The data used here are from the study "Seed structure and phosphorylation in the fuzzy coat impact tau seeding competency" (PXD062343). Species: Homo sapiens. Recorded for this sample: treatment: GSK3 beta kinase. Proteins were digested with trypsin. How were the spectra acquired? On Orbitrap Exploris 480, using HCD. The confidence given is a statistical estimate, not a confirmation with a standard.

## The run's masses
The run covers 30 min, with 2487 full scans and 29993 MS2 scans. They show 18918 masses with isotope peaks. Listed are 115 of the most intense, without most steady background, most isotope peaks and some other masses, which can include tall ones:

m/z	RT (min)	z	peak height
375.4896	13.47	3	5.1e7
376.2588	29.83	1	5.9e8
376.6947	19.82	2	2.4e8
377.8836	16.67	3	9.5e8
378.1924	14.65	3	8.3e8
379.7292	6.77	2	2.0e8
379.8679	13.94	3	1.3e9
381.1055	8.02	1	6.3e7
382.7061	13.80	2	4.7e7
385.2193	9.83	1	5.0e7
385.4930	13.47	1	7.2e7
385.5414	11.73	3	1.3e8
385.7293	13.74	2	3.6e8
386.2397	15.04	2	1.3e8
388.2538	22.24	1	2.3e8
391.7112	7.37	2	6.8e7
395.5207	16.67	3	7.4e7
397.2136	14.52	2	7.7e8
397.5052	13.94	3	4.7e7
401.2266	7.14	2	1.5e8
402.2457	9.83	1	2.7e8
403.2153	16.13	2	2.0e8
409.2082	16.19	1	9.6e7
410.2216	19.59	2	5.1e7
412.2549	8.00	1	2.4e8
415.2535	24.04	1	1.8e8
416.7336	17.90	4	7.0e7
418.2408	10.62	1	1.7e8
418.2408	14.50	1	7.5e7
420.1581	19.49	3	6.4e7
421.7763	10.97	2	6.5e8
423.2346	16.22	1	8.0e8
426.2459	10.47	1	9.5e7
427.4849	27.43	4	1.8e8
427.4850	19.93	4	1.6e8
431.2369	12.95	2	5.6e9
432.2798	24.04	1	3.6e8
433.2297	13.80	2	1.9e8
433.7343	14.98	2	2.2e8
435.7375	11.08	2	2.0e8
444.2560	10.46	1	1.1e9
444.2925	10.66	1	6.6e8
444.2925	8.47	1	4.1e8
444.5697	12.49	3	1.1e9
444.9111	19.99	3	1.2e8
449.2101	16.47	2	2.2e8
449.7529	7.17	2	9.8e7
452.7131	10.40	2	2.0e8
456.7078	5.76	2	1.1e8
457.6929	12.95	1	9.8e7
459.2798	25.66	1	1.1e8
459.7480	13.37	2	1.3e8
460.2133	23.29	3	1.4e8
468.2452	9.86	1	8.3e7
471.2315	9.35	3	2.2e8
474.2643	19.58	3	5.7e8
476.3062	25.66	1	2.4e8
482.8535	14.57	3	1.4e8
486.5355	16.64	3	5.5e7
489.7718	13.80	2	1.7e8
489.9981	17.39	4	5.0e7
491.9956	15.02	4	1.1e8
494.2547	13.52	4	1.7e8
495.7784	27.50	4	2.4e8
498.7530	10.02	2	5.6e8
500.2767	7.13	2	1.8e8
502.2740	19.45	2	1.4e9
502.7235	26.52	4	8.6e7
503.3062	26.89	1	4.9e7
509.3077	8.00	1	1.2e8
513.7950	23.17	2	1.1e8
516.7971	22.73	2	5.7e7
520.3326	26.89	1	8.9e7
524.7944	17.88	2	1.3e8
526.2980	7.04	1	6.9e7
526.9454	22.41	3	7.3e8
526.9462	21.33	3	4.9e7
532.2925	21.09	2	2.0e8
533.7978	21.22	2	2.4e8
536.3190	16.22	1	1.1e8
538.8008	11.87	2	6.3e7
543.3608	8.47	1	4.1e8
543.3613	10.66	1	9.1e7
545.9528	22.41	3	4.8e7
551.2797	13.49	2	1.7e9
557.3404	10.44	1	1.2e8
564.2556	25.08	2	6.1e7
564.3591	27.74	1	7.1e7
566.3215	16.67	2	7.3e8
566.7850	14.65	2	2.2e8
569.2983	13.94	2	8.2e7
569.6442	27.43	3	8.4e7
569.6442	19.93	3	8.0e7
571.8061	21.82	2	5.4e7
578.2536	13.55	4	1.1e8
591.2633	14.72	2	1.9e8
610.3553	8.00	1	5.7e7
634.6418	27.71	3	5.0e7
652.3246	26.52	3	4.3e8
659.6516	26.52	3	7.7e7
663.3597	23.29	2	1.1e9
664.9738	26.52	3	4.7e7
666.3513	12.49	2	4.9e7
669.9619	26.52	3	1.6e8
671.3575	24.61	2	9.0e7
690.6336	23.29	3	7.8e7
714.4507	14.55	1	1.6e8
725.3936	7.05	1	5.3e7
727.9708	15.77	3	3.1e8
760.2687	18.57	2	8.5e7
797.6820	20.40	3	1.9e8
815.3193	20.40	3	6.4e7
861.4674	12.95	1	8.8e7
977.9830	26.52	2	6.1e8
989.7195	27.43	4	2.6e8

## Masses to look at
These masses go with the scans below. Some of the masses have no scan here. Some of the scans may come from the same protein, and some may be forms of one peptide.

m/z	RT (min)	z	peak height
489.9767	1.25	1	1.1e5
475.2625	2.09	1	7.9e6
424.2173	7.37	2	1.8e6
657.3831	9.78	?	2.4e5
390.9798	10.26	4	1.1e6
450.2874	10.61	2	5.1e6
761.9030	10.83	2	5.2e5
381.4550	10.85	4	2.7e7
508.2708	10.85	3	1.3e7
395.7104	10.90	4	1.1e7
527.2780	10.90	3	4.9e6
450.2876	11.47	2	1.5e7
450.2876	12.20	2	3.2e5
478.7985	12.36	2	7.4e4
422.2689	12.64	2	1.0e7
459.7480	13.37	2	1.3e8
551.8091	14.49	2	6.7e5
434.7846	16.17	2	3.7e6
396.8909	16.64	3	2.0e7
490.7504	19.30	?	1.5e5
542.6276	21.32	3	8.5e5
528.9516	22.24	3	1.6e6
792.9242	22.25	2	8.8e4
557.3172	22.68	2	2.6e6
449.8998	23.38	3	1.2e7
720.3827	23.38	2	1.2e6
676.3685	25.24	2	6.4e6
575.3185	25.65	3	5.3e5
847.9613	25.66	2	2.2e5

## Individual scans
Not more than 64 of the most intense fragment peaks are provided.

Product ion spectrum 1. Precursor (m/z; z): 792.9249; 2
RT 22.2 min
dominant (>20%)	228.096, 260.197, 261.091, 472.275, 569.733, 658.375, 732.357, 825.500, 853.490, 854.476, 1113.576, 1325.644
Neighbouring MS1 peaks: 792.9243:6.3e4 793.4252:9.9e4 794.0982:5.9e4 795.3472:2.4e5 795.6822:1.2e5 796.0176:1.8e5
Interpretation: SRLQTAPVP(ox)M(ox)PDLK (prob. 40%); alternatively another sequence or form (prob. 60%)
Protein: Microtubule-associated protein tau (MAPT, P10636), if the peptide is right
Identified fragments:
mz,ion
260.197,y2
472.275,y4
732.357,y6
853.490,b8
1113.576,b10
1325.644,b12
261.091,int. P(ox)M(ox)

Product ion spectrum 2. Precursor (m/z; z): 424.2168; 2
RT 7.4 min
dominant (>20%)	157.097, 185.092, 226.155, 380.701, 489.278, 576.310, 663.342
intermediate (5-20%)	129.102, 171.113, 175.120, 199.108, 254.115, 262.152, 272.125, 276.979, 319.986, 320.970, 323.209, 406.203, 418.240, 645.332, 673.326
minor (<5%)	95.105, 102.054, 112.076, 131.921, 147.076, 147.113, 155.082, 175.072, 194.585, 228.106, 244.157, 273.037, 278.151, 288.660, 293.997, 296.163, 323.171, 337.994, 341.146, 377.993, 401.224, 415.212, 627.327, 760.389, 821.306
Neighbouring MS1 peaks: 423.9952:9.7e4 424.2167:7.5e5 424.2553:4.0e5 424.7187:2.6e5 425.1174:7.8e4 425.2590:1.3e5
Interpretation: SPSSAK(fo)SR (prob. 90%)
Protein: Microtubule-associated protein tau (MAPT, P10636)
Identified fragments:
mz,ion
175.120,y1
262.152,y2
418.240,y3
489.278,y4
576.310,y5
288.660,y5(2+)
663.342,y6
760.389,y7
380.701,y7(2+)
185.092,b2
272.125,b3
673.326,b7
645.332,y6-H2O
323.171,y6-H2O(2+)
254.115,b3-H2O
341.146,b4-H2O
157.097,a2
415.212,precursor-H2O(2+)
147.076,int. SS-CO
175.072,int. SS

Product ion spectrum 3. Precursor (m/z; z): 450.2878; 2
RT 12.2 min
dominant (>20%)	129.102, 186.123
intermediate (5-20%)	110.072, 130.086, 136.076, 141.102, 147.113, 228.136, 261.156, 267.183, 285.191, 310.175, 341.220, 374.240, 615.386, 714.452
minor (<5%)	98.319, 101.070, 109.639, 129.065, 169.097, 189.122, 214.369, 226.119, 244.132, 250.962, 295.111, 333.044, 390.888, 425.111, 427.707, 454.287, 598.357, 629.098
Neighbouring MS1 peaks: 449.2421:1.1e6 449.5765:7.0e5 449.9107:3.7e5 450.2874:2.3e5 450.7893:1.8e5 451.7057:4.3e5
Interpretation: GKVQIINK (prob. 99%)
Protein: Microtubule-associated protein tau (MAPT, P10636)
Identified fragments:
mz,ion
147.113,y1
261.156,y2
374.240,y3
615.386,y5
714.452,y6
186.123,b2
285.191,b3
129.102,y1-H2O
130.086,y1-NH3
244.132,y2-NH3
598.357,y5-NH3
169.097,b2-NH3
267.183,b3-H2O
341.220,int. VQI
101.070,immonium Q

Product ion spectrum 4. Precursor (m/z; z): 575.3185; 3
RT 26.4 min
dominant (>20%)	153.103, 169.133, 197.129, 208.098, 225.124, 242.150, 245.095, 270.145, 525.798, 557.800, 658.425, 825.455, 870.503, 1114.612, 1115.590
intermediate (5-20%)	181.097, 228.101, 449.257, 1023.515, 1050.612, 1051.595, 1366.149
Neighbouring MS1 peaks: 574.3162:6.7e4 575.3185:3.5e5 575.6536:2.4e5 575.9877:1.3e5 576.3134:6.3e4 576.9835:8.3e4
Interpretation: LQTAPVPM(ox)PDLK(cam)NVK (prob. 25%); alternatively another sequence or form (prob. 75%)
Protein: Microtubule-associated protein tau (MAPT, P10636), if the peptide is right
Identified fragments:
mz,ion
658.425,y5
870.503,y7
557.800,y9(2+)
242.150,b2
525.798,y9-CH4SO(2+)
225.124,b2-NH3
169.133,int. PV-CO
197.129,int. PV
245.095,int. PM(ox)
270.145,int. TAP

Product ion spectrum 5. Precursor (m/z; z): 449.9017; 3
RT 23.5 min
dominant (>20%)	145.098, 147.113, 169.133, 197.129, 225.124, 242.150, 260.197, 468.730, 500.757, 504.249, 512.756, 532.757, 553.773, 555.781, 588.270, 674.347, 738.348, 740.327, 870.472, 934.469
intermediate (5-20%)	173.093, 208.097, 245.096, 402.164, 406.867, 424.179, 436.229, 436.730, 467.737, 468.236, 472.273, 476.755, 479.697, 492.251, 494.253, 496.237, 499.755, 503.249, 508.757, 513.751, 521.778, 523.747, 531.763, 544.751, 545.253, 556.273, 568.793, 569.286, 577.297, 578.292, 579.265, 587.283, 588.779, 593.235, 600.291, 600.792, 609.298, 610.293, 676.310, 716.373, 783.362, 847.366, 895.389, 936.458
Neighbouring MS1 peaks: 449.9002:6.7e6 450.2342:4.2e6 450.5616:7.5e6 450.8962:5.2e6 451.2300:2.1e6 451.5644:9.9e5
Interpretation: LQTAPVPM(ox)PDLK with a sodium ion in place of a proton (+21.982 Da) (unlocalised) (prob. 85%); alternatively another sequence or form (prob. 15%)
Protein: Microtubule-associated protein tau (MAPT, P10636)
Identified fragments:
mz,ion
147.113,y1
260.197,y2
494.253,y4
738.348,y6
934.469,y8
467.737,y8(2+)
242.150,b2
577.297,y5-CH4SO
870.472,y8-CH4SO
609.298,y11-NH3(2+)
225.124,b2-NH3
674.347,precursor(2+)
468.236,y8(2+) M+1

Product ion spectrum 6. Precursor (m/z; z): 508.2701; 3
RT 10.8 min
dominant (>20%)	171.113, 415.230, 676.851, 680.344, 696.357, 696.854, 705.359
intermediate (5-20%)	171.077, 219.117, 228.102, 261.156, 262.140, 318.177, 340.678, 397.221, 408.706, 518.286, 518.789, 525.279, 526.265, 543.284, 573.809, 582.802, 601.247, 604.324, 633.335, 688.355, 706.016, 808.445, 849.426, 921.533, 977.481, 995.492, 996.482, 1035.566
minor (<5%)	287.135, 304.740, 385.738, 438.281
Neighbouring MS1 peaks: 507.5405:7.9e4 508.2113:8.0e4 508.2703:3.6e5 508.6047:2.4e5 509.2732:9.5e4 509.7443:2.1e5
Interpretation: IGSTENLKHQPGGGK (prob. 99%)
Protein: Microtubule-associated protein tau (MAPT, P10636)
Identified fragments:
mz,ion
261.156,y3
318.177,y4
415.230,y5
543.284,y6
680.344,y7
340.678,y7(2+)
808.445,y8
921.533,y9
1035.566,y10
518.286,y10(2+)
582.802,y11(2+)
633.335,y12(2+)
676.851,y13(2+)
705.359,y14(2+)
171.113,b2
526.265,y6-NH3
573.809,y11-H2O(2+)
696.357,y14-H2O(2+)
696.854,y14-NH3(2+)

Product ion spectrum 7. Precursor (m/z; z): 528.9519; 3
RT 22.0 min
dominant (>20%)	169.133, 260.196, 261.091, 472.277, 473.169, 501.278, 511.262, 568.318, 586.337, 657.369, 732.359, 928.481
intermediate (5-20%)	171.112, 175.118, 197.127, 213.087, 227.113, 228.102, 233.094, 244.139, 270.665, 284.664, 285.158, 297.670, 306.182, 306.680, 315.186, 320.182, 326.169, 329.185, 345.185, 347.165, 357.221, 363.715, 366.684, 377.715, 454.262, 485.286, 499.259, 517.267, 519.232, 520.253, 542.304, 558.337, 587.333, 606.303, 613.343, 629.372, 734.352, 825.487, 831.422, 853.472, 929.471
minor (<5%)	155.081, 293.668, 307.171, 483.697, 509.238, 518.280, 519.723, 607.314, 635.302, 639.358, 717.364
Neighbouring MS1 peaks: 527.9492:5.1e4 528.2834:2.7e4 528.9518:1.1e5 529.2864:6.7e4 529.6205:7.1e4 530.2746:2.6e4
Interpretation: SRLQTAPVPM(diox)PDLK (prob. 90%)
Protein: Microtubule-associated protein tau (MAPT, P10636)
Identified fragments:
mz,ion
260.196,y2
472.277,y4
635.302,y5
732.359,y6
366.684,y6(2+)
831.422,y7
928.481,y8
244.139,b2
357.221,b3
485.286,b4
586.337,b5
293.668,b5(2+)
657.369,b6
329.185,b6(2+)
377.715,b7(2+)
853.472,b8
454.262,y4-H2O
606.303,y11-NH3(2+)
227.113,b2-NH3
568.318,b5-H2O
284.664,b5-H2O(2+)
285.158,b5-NH3(2+)
639.358,b6-H2O
320.182,b6-H2O(2+)
558.337,a5
629.372,a6
825.487,a8
169.133,int. PV-CO
197.127,int. PV
213.087,int. PD
233.094,int. PM(diox)-CO
261.091,int. PM(diox)
326.169,int. PDL
473.169,int. PM(diox)PD

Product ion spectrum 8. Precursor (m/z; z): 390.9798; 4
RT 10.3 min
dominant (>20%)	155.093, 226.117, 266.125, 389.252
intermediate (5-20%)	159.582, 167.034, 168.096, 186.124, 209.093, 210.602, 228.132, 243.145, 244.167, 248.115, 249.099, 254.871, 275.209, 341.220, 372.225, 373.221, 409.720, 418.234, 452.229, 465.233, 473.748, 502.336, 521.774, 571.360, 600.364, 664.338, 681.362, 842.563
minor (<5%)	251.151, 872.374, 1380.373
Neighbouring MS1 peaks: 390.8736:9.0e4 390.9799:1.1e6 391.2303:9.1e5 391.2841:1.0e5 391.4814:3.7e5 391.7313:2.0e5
Interpretation: HQPGGGK(cam)VQIINKK (prob. 70%); alternatively another sequence or form (prob. 30%)
Protein: Microtubule-associated protein tau (MAPT, P10636), if the peptide is right
Identified fragments:
mz,ion
275.209,y2
389.252,y3
502.336,y4
571.360,y10(2+)
266.125,b2
210.602,b4(2+)
409.720,b8(2+)
473.748,b9(2+)
372.225,y3-NH3
248.115,b2-H2O
249.099,b2-NH3
465.233,b9-NH3(2+)
521.774,b10-NH3(2+)
226.117,int. QP
243.145,int. GK(cam)
341.220,int. VQI

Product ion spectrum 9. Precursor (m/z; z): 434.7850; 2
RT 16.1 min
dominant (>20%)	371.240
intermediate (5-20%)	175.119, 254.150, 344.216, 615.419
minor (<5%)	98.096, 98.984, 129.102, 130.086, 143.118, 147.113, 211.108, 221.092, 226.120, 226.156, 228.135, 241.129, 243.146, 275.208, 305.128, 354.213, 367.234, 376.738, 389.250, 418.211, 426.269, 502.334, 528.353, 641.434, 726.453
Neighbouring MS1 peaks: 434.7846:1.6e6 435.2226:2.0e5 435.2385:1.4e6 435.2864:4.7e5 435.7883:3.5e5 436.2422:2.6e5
Interpretation: (+26)-VQIINKK (prob. 90%)
Protein: Microtubule-associated protein tau (MAPT, P10636)
Identified fragments:
mz,ion
147.113,y1
275.208,y2
389.250,y3
502.334,y4
615.419,y5
254.150,b2
367.234,b3
129.102,y1-H2O
130.086,y1-NH3
371.240,y3-H2O
726.453,y6-NH3
98.096,a1
226.156,a2
426.269,precursor-NH3(2+)

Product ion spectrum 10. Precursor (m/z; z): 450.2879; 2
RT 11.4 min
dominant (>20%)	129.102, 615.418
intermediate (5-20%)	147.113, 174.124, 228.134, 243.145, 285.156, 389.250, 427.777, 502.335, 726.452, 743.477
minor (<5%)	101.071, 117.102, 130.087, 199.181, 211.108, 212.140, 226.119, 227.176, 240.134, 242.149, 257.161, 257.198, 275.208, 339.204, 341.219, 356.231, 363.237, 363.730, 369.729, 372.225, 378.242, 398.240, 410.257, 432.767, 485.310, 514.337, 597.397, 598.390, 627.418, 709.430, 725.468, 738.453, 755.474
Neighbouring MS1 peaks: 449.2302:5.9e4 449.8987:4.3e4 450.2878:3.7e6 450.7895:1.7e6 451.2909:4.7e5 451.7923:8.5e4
Relative to scan 9, the neutral mass is about 31.01 Da heavier. Recurring here: that scan's y1, y2, y3, y4 and y5. Moved by the same mass: scan 9's b2 to 285.156, b3 to 398.240.
Interpretation: (cam)-VQIINKK (prob. 85%); alternatively another sequence or form (prob. 15%)
Protein: Microtubule-associated protein tau (MAPT, P10636)
Identified fragments:
mz,ion
147.113,y1
275.208,y2
389.250,y3
502.335,y4
615.418,y5
743.477,y6
285.156,b2
398.240,b3
130.087,y1-NH3
257.198,y2-H2O
372.225,y3-NH3
485.310,y4-NH3
598.390,y5-NH3
726.452,y6-NH3
363.730,y6-NH3(2+)
129.102,a1
257.161,a2
199.181,int. II-CO
227.176,int. II
228.134,int. IN
242.149,int. QI
243.145,int. NK
341.219,int. IIN
356.231,int. INK
101.071,immonium Q

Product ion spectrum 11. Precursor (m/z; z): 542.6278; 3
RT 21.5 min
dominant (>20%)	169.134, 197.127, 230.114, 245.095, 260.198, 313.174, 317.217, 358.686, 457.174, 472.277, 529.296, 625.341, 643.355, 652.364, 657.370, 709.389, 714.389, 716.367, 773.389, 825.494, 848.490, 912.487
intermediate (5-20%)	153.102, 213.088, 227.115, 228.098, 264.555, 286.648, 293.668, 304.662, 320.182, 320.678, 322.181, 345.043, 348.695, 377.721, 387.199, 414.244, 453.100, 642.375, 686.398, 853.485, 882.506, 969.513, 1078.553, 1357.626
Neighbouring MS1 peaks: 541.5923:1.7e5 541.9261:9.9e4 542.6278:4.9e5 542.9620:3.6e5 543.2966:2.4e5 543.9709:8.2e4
Interpretation: (cam)-SRLQTAPVPM(ox)PDLK (prob. 30%); alternatively another sequence or form (prob. 70%)
Protein: Microtubule-associated protein tau (MAPT, P10636), if the peptide is right
Identified fragments:
mz,ion
260.198,y2
472.277,y4
716.367,y6
358.686,y6(2+)
912.487,y8
414.244,b3
643.355,b5
322.181,b5(2+)
714.389,b6
652.364,y6-CH4SO
848.490,y8-CH4SO
625.341,b5-H2O
313.174,b5-H2O(2+)
348.695,b6-H2O(2+)
686.398,a6
457.174,int. PM(ox)PD

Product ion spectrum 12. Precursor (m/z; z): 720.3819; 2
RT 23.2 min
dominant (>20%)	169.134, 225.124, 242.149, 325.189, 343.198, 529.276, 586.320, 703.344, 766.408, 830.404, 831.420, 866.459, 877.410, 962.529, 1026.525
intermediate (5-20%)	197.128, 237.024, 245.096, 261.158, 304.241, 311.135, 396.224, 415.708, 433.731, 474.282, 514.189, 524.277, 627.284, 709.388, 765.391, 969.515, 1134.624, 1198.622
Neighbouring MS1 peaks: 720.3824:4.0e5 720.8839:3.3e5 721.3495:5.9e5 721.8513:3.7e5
Relative to scan 5, this peptide measures about 92.07 Da heavier. The peaks in common include that scan's b2. Shifted by that mass: that scan's y4 to 586.320 (y5 here), y6 to 830.404 (y7 here), y8 to 1026.525 (y9 here).
Interpretation: LQTAPVPM(ox)PDLKN (prob. 90%); alternatively LQTAPVP(ox)MPDLKN (prob. 5%)
The doubt is over which residue is modified.
Protein: Microtubule-associated protein tau (MAPT, P10636)
Identified fragments (top candidate):
mz,ion
261.158,y2
586.320,y5
830.404,y7
415.708,y7(2+)
1026.525,y9
1198.622,y11
242.149,b2
343.198,b3
766.408,y7-CH4SO
962.529,y9-CH4SO
225.124,b2-NH3
325.189,b3-H2O
396.224,b4-H2O
169.134,int. PV-CO
197.128,int. PV
245.096,int. PM(ox)

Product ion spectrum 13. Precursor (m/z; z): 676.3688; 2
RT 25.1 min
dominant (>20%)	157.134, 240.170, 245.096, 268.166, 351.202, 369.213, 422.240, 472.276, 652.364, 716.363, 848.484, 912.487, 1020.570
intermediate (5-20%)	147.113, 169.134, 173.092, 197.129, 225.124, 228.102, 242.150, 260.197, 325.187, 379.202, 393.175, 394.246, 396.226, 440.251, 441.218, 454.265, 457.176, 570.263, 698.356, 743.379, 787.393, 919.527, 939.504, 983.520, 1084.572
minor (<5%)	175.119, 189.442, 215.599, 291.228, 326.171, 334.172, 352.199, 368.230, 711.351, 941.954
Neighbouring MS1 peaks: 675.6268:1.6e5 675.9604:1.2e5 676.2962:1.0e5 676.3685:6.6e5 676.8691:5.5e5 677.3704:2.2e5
Interpretation: (+26)-LQTAPVPM(ox)PDLK (prob. 80%); alternatively (+26)-LQTAPVP(ox)MPDLK (prob. 10%)
The doubt is over which residue is modified.
Protein: Microtubule-associated protein tau (MAPT, P10636)
Identified fragments (top candidate):
mz,ion
147.113,y1
260.197,y2
472.276,y4
716.363,y6
912.487,y8
983.520,y9
1084.572,y10
268.166,b2
369.213,b3
440.251,b4
454.265,y4-H2O
652.364,y6-CH4SO
698.356,y6-H2O
848.484,y8-CH4SO
919.527,y9-CH4SO
1020.570,y10-CH4SO
351.202,b3-H2O
422.240,b4-H2O
240.170,a2
169.134,int. PV-CO
173.092,int. TA
197.129,int. PV
245.096,int. PM(ox)
326.171,int. PDL
441.218,int. PVPM(ox)
457.176,int. PM(ox)PD
570.263,int. PM(ox)PDL

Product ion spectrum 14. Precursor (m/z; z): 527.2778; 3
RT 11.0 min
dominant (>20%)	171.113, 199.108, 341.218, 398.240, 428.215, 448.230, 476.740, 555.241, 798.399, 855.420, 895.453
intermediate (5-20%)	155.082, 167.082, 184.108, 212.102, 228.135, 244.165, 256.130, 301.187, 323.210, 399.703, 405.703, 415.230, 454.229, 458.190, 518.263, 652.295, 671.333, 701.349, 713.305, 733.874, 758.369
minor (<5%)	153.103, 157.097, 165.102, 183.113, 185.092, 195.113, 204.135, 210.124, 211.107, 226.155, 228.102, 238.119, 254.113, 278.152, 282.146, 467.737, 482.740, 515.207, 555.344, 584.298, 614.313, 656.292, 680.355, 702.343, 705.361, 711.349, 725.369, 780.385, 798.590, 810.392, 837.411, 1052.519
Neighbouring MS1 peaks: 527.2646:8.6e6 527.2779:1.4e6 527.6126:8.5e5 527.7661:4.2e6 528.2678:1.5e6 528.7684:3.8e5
Interpretation: IGSTENLK(cam)HQPGGGK (prob. 15%); alternatively IGSTE(cam)NLKHQPGGGK (prob. 15%); alternatively another sequence or form (prob. 70%)
The doubt is over which residue is modified.
Protein: Microtubule-associated protein tau (MAPT, P10636), if the peptide is right
Identified fragments (top candidate):
mz,ion
204.135,y2
415.230,y5
680.355,y7
705.361,y13(2+)
733.874,y14(2+)
171.113,b2
153.103,b2-H2O

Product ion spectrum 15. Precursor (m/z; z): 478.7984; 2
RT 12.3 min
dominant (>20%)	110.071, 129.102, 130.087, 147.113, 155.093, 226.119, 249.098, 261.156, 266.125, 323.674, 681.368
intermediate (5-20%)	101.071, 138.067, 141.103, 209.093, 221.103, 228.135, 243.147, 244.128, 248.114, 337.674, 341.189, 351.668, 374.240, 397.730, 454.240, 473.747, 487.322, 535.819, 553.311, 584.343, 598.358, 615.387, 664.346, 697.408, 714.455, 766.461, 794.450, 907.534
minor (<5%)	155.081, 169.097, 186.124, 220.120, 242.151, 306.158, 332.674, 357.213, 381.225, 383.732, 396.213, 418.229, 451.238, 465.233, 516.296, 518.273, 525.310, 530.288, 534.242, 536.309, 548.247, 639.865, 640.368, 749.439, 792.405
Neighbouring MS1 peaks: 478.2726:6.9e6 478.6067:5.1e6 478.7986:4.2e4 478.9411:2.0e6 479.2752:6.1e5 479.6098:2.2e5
Relative to scan 3, the neutral mass is about 57.02 Da heavier. Shared peaks include scan 3's y1, y2, y3, y5 and y6. Moved by the same mass: that scan's b2 to 243.147 (b3 here).
Interpretation: GGKVQIINK (prob. 98%)
Protein: Microtubule-associated protein tau (MAPT, P10636)
Identified fragments:
mz,ion
147.113,y1
261.156,y2
374.240,y3
487.322,y4
615.387,y5
714.455,y6
243.147,b3
129.102,y1-H2O
130.087,y1-NH3
244.128,y2-NH3
357.213,y3-NH3
598.358,y5-NH3
226.119,b3-NH3
101.071,immonium Q

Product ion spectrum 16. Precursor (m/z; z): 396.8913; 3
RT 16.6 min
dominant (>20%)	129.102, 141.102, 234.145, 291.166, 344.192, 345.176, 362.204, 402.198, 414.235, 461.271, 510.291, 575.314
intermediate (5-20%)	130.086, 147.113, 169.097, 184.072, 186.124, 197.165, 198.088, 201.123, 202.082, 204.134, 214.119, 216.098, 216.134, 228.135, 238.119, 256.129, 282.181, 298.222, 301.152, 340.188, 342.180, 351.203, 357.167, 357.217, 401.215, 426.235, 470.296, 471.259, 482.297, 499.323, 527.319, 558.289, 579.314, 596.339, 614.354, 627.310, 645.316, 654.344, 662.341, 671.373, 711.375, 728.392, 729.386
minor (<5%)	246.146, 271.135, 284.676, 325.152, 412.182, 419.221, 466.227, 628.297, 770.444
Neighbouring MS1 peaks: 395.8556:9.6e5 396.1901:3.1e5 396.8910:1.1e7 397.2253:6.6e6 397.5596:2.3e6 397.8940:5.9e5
Interpretation: (cam)-KLDLSNVQSK (prob. 60%); alternatively K(cam)LDLSNVQSK (prob. 15%); alternatively another sequence or form (prob. 25%)
The doubt is over which residue is modified.
Protein: Microtubule-associated protein tau (MAPT, P10636), if the peptide is right
Identified fragments (top candidate):
mz,ion
147.113,y1
234.145,y2
362.204,y3
461.271,y4
575.314,y5
662.341,y6
186.124,b1
414.235,b3
527.319,b4
614.354,b5
728.392,b6
129.102,y1-H2O
130.086,y1-NH3
216.134,y2-H2O
344.192,y3-H2O
345.176,y3-NH3
558.289,y5-NH3
645.316,y6-NH3
282.181,b2-NH3
141.102,b2-H2O(2+)
510.291,b4-NH3
596.339,b5-H2O
499.323,a4
184.072,int. SN-H2O
198.088,int. QS-H2O
201.123,int. LS
202.082,int. SN
214.119,int. NV
216.098,int. QS
228.135,int. VQ
301.152,int. SNV
342.180,int. NVQ

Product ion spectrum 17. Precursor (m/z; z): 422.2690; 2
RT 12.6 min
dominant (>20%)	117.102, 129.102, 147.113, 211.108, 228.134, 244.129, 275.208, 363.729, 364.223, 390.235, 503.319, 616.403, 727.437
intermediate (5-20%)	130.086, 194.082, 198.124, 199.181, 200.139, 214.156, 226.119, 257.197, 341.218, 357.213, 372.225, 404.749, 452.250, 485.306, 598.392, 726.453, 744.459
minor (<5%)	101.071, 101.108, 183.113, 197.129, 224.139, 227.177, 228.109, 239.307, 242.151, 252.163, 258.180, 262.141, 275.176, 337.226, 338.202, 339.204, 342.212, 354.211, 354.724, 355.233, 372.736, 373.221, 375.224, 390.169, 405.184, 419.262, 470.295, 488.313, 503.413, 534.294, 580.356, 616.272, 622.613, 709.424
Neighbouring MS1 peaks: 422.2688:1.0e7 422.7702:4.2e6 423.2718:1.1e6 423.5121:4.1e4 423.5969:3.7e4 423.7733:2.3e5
Interpretation: VQIIN(deam)KK (prob. 99%)
Protein: Microtubule-associated protein tau (MAPT, P10636)
Identified fragments:
mz,ion
147.113,y1
275.208,y2
390.235,y3
503.319,y4
252.163,y4(2+)
616.403,y5
744.459,y6
372.736,y6(2+)
228.134,b2
341.218,b3
129.102,y1-H2O
130.086,y1-NH3
257.197,y2-H2O
258.180,y2-NH3
372.225,y3-H2O
485.306,y4-H2O
727.437,y6-NH3
364.223,y6-NH3(2+)
211.108,b2-NH3
200.139,a2
199.181,int. II-CO
214.156,int. QI-CO
227.177,int. II
242.151,int. QI
244.129,int. N(deam)K
355.233,int. QII
357.213,int. IN(deam)K
470.295,int. IIN(deam)K
101.071,immonium Q
101.108,immonium K

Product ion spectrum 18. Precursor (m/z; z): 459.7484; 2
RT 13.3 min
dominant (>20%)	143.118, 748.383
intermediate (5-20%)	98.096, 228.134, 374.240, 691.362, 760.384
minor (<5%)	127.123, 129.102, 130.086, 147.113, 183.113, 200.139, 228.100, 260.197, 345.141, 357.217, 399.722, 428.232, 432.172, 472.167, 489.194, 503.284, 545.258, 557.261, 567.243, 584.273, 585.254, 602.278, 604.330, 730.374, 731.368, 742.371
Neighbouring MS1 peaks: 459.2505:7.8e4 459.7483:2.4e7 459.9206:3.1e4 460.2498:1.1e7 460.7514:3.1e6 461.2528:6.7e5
Interpretation: (cam)-IGSTENLK (prob. 80%); alternatively another sequence or form (prob. 20%)
Protein: Microtubule-associated protein tau (MAPT, P10636), if the peptide is right
Identified fragments:
mz,ion
147.113,y1
260.197,y2
374.240,y3
503.284,y4
604.330,y5
691.362,y6
748.383,y7
228.134,b2
545.258,b5
129.102,y1-H2O
130.086,y1-NH3
357.217,y3-NH3
730.374,y7-H2O
143.118,a1
200.139,a2
345.141,int. TEN
432.172,int. STEN

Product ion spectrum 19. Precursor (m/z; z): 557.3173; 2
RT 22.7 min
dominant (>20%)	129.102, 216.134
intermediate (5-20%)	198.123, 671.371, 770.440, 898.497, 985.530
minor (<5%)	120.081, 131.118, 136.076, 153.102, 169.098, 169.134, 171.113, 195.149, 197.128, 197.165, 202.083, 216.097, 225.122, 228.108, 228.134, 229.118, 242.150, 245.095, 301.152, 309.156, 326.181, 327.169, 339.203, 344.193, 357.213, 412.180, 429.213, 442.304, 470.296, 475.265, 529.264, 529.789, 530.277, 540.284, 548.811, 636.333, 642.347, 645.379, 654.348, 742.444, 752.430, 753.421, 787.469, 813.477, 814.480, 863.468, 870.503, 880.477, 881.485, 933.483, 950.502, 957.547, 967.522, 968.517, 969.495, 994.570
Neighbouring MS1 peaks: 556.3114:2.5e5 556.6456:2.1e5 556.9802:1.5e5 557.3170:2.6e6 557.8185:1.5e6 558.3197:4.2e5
Interpretation: KLDLSNVQS(-h2o)K (prob. 90%)
Protein: Microtubule-associated protein tau (MAPT, P10636)
Identified fragments:
mz,ion
216.134,y2
344.193,y3
985.530,y9
357.213,b3
470.296,b4
671.371,b6
770.440,b7
898.497,b8
967.522,b9
129.102,y1-H2O
198.123,y2-H2O
326.181,y3-H2O
327.169,y3-NH3
339.203,b3-H2O
654.348,b6-NH3
752.430,b7-H2O
753.421,b7-NH3
442.304,a4
742.444,a7
870.503,a8
301.152,int. SNV
968.517,b9 M+1

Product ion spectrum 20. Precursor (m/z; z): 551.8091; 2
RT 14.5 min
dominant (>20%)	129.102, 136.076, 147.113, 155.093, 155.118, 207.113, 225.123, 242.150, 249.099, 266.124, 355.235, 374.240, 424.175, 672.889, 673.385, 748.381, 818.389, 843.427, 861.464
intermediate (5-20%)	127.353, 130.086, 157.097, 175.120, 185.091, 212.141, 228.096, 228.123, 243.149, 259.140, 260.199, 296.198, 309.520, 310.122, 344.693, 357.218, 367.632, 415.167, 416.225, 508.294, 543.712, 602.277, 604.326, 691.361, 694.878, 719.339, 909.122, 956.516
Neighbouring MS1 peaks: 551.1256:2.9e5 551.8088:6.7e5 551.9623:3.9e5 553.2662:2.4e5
Interpretation: (+26)-SKIGSTENLK (prob. 85%); alternatively another sequence or form (prob. 15%)
Protein: Microtubule-associated protein tau (MAPT, P10636)
Identified fragments:
mz,ion
147.113,y1
260.199,y2
374.240,y3
604.326,y5
691.361,y6
748.381,y7
861.464,y8
242.150,b2
355.235,b3
843.427,b8
956.516,b9
129.102,y1-H2O
130.086,y1-NH3
357.218,y3-NH3
225.123,b2-NH3

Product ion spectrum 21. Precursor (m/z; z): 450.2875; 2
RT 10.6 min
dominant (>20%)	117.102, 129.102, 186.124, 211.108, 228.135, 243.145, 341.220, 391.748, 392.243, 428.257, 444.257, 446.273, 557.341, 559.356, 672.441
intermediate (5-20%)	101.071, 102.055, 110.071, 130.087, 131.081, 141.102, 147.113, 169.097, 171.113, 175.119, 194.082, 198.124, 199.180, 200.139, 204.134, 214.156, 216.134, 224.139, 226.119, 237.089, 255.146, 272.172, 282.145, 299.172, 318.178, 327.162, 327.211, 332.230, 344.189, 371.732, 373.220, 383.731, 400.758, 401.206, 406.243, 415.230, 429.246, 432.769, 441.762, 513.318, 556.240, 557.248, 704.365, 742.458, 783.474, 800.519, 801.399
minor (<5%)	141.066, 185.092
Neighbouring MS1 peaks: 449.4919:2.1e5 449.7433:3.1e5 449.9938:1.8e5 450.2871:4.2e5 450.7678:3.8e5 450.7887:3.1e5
Relative to scan 17, this peptide measures about 56.04 Da heavier. The peaks in common include that scan's b2, b3 and y1. Moved by the same mass, divided by the ion's charge: that scan's y3 to 446.273, y4 to 559.356, y5 to 672.441, y6(2+) to 400.758.
Interpretation: VQIINK(cam)K (prob. 70%); alternatively another sequence or form (prob. 30%)
Protein: Microtubule-associated protein tau (MAPT, P10636), if the peptide is right
Identified fragments:
mz,ion
147.113,y1
332.230,y2
446.273,y3
559.356,y4
672.441,y5
400.758,y6(2+)
228.135,b2
341.220,b3
129.102,y1-H2O
130.087,y1-NH3
429.246,y3-NH3
783.474,y6-NH3
392.243,y6-NH3(2+)
211.108,b2-NH3
200.139,a2
101.071,immonium Q

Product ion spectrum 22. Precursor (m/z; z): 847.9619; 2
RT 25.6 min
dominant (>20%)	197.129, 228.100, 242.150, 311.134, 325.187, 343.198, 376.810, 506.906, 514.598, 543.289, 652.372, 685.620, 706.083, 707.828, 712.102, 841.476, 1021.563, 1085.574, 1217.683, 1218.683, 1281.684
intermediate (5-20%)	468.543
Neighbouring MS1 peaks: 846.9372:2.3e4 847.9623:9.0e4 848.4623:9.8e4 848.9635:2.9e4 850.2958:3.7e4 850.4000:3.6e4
Interpretation: LQTAPVPM(ox)PDLK(fo)NVK (prob. 30%); alternatively LQTAPVPM(ox)PDLKNVK(fo) (prob. 5%); alternatively another sequence or form (prob. 65%)
The doubt is over which residue is modified.
Protein: Microtubule-associated protein tau (MAPT, P10636), if the peptide is right
Identified fragments (top candidate):
mz,ion
841.476,y7
1085.574,y9
543.289,y9(2+)
1281.684,y11
242.150,b2
343.198,b3
1021.563,y9-CH4SO
1217.683,y11-CH4SO
325.187,b3-H2O
197.129,int. PV
1218.683,y11-CH4SO M+1

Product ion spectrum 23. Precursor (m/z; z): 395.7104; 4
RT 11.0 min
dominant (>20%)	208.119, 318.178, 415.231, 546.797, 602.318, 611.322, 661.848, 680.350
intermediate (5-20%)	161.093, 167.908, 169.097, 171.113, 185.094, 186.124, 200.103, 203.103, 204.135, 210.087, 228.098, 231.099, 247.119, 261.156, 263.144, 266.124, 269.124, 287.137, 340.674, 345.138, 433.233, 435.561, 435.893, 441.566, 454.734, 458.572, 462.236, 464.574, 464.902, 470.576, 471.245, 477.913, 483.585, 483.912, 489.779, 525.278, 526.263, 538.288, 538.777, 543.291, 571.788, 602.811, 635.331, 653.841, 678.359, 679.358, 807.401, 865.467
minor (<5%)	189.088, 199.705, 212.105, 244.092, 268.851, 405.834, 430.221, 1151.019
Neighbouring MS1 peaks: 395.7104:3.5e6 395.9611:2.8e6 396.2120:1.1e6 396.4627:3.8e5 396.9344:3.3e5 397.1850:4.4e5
Against scan 6, this peptide measures about 57.02 Da heavier. Recurring here: scan 6's b2, y3, y4, y5, y6, y7 and y7(2+). Shifted by that mass, divided by the ion's charge: that scan's y8 to 865.467, y10(2+) to 546.797, y11(2+) to 611.322, y12(2+) to 661.848.
Interpretation: IGSTENLK(cam)HQPGGGK (prob. 90%)
Protein: Microtubule-associated protein tau (MAPT, P10636)
Identified fragments:
mz,ion
204.135,y2
261.156,y3
318.178,y4
415.231,y5
208.119,y5(2+)
543.291,y6
680.350,y7
340.674,y7(2+)
865.467,y8
433.233,y8(2+)
489.779,y9(2+)
546.797,y10(2+)
611.322,y11(2+)
661.848,y12(2+)
441.566,y12(3+)
470.576,y13(3+)
171.113,b2
186.124,y2-H2O
526.263,y6-NH3
538.288,y10-NH3(2+)
602.318,y11-H2O(2+)
602.811,y11-NH3(2+)
161.093,int. ST-CO
189.088,int. ST
203.103,int. TE-CO
212.105,int. PGG
231.099,int. TE
244.092,int. EN
266.124,int. HQ
269.124,int. PGGG

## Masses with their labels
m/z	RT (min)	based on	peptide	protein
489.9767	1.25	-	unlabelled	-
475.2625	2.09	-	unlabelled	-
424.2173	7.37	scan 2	SPSSAK(fo)SR	MAPT
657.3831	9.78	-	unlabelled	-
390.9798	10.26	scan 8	HQPGGGK(cam)VQIINKK (uncertain)	MAPT, if the peptide is right
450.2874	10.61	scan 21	VQIINK(cam)K (uncertain)	MAPT, if the peptide is right
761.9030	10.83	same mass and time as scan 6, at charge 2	IGSTENLKHQPGGGK	MAPT
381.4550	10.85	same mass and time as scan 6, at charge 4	IGSTENLKHQPGGGK	MAPT
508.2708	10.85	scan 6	IGSTENLKHQPGGGK	MAPT
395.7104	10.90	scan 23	IGSTENLK(cam)HQPGGGK	MAPT
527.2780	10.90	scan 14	IGSTENLK(cam)HQPGGGK (only a guess)	MAPT, if the peptide is right
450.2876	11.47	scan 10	(cam)-VQIINKK	MAPT
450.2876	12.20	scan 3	GKVQIINK	MAPT
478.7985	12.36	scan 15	GGKVQIINK	MAPT
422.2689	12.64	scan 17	VQIIN(deam)KK	MAPT
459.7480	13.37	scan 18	(cam)-IGSTENLK (uncertain)	MAPT, if the peptide is right
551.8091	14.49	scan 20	(+26)-SKIGSTENLK	MAPT
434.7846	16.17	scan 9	(+26)-VQIINKK	MAPT
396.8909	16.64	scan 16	(cam)-KLDLSNVQSK (uncertain)	MAPT, if the peptide is right
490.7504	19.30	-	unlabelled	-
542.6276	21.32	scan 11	(cam)-SRLQTAPVPM(ox)PDLK (only a guess)	MAPT, if the peptide is right
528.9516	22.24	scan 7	SRLQTAPVPM(diox)PDLK	MAPT
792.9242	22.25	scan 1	SRLQTAPVP(ox)M(ox)PDLK (only a guess)	MAPT, if the peptide is right
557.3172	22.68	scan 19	KLDLSNVQS(-h2o)K	MAPT
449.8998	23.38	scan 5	LQTAPVPM(ox)PDLK with a sodium ion in place of a proton (+21.982 Da) (unlocalised)	MAPT
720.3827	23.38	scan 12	LQTAPVPM(ox)PDLKN (site uncertain)	MAPT
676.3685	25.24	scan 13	(+26)-LQTAPVPM(ox)PDLK (site uncertain)	MAPT
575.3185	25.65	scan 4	LQTAPVPM(ox)PDLK(cam)NVK (only a guess)	MAPT, if the peptide is right
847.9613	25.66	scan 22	LQTAPVPM(ox)PDLK(fo)NVK (only a guess)	MAPT, if the peptide is right

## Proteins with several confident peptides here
- Scans 2, 3, 5, 6, 7, 9, 10, 12, 13, 15, 17, 19, 20 and 23: 10 peptides of Microtubule-associated protein tau (MAPT, P10636). These scans cover residues 552-572 and 575-607 of its 758 residues. Scans 1, 4, 8, 11, 14, 16, 18, 21 and 22 may belong here too.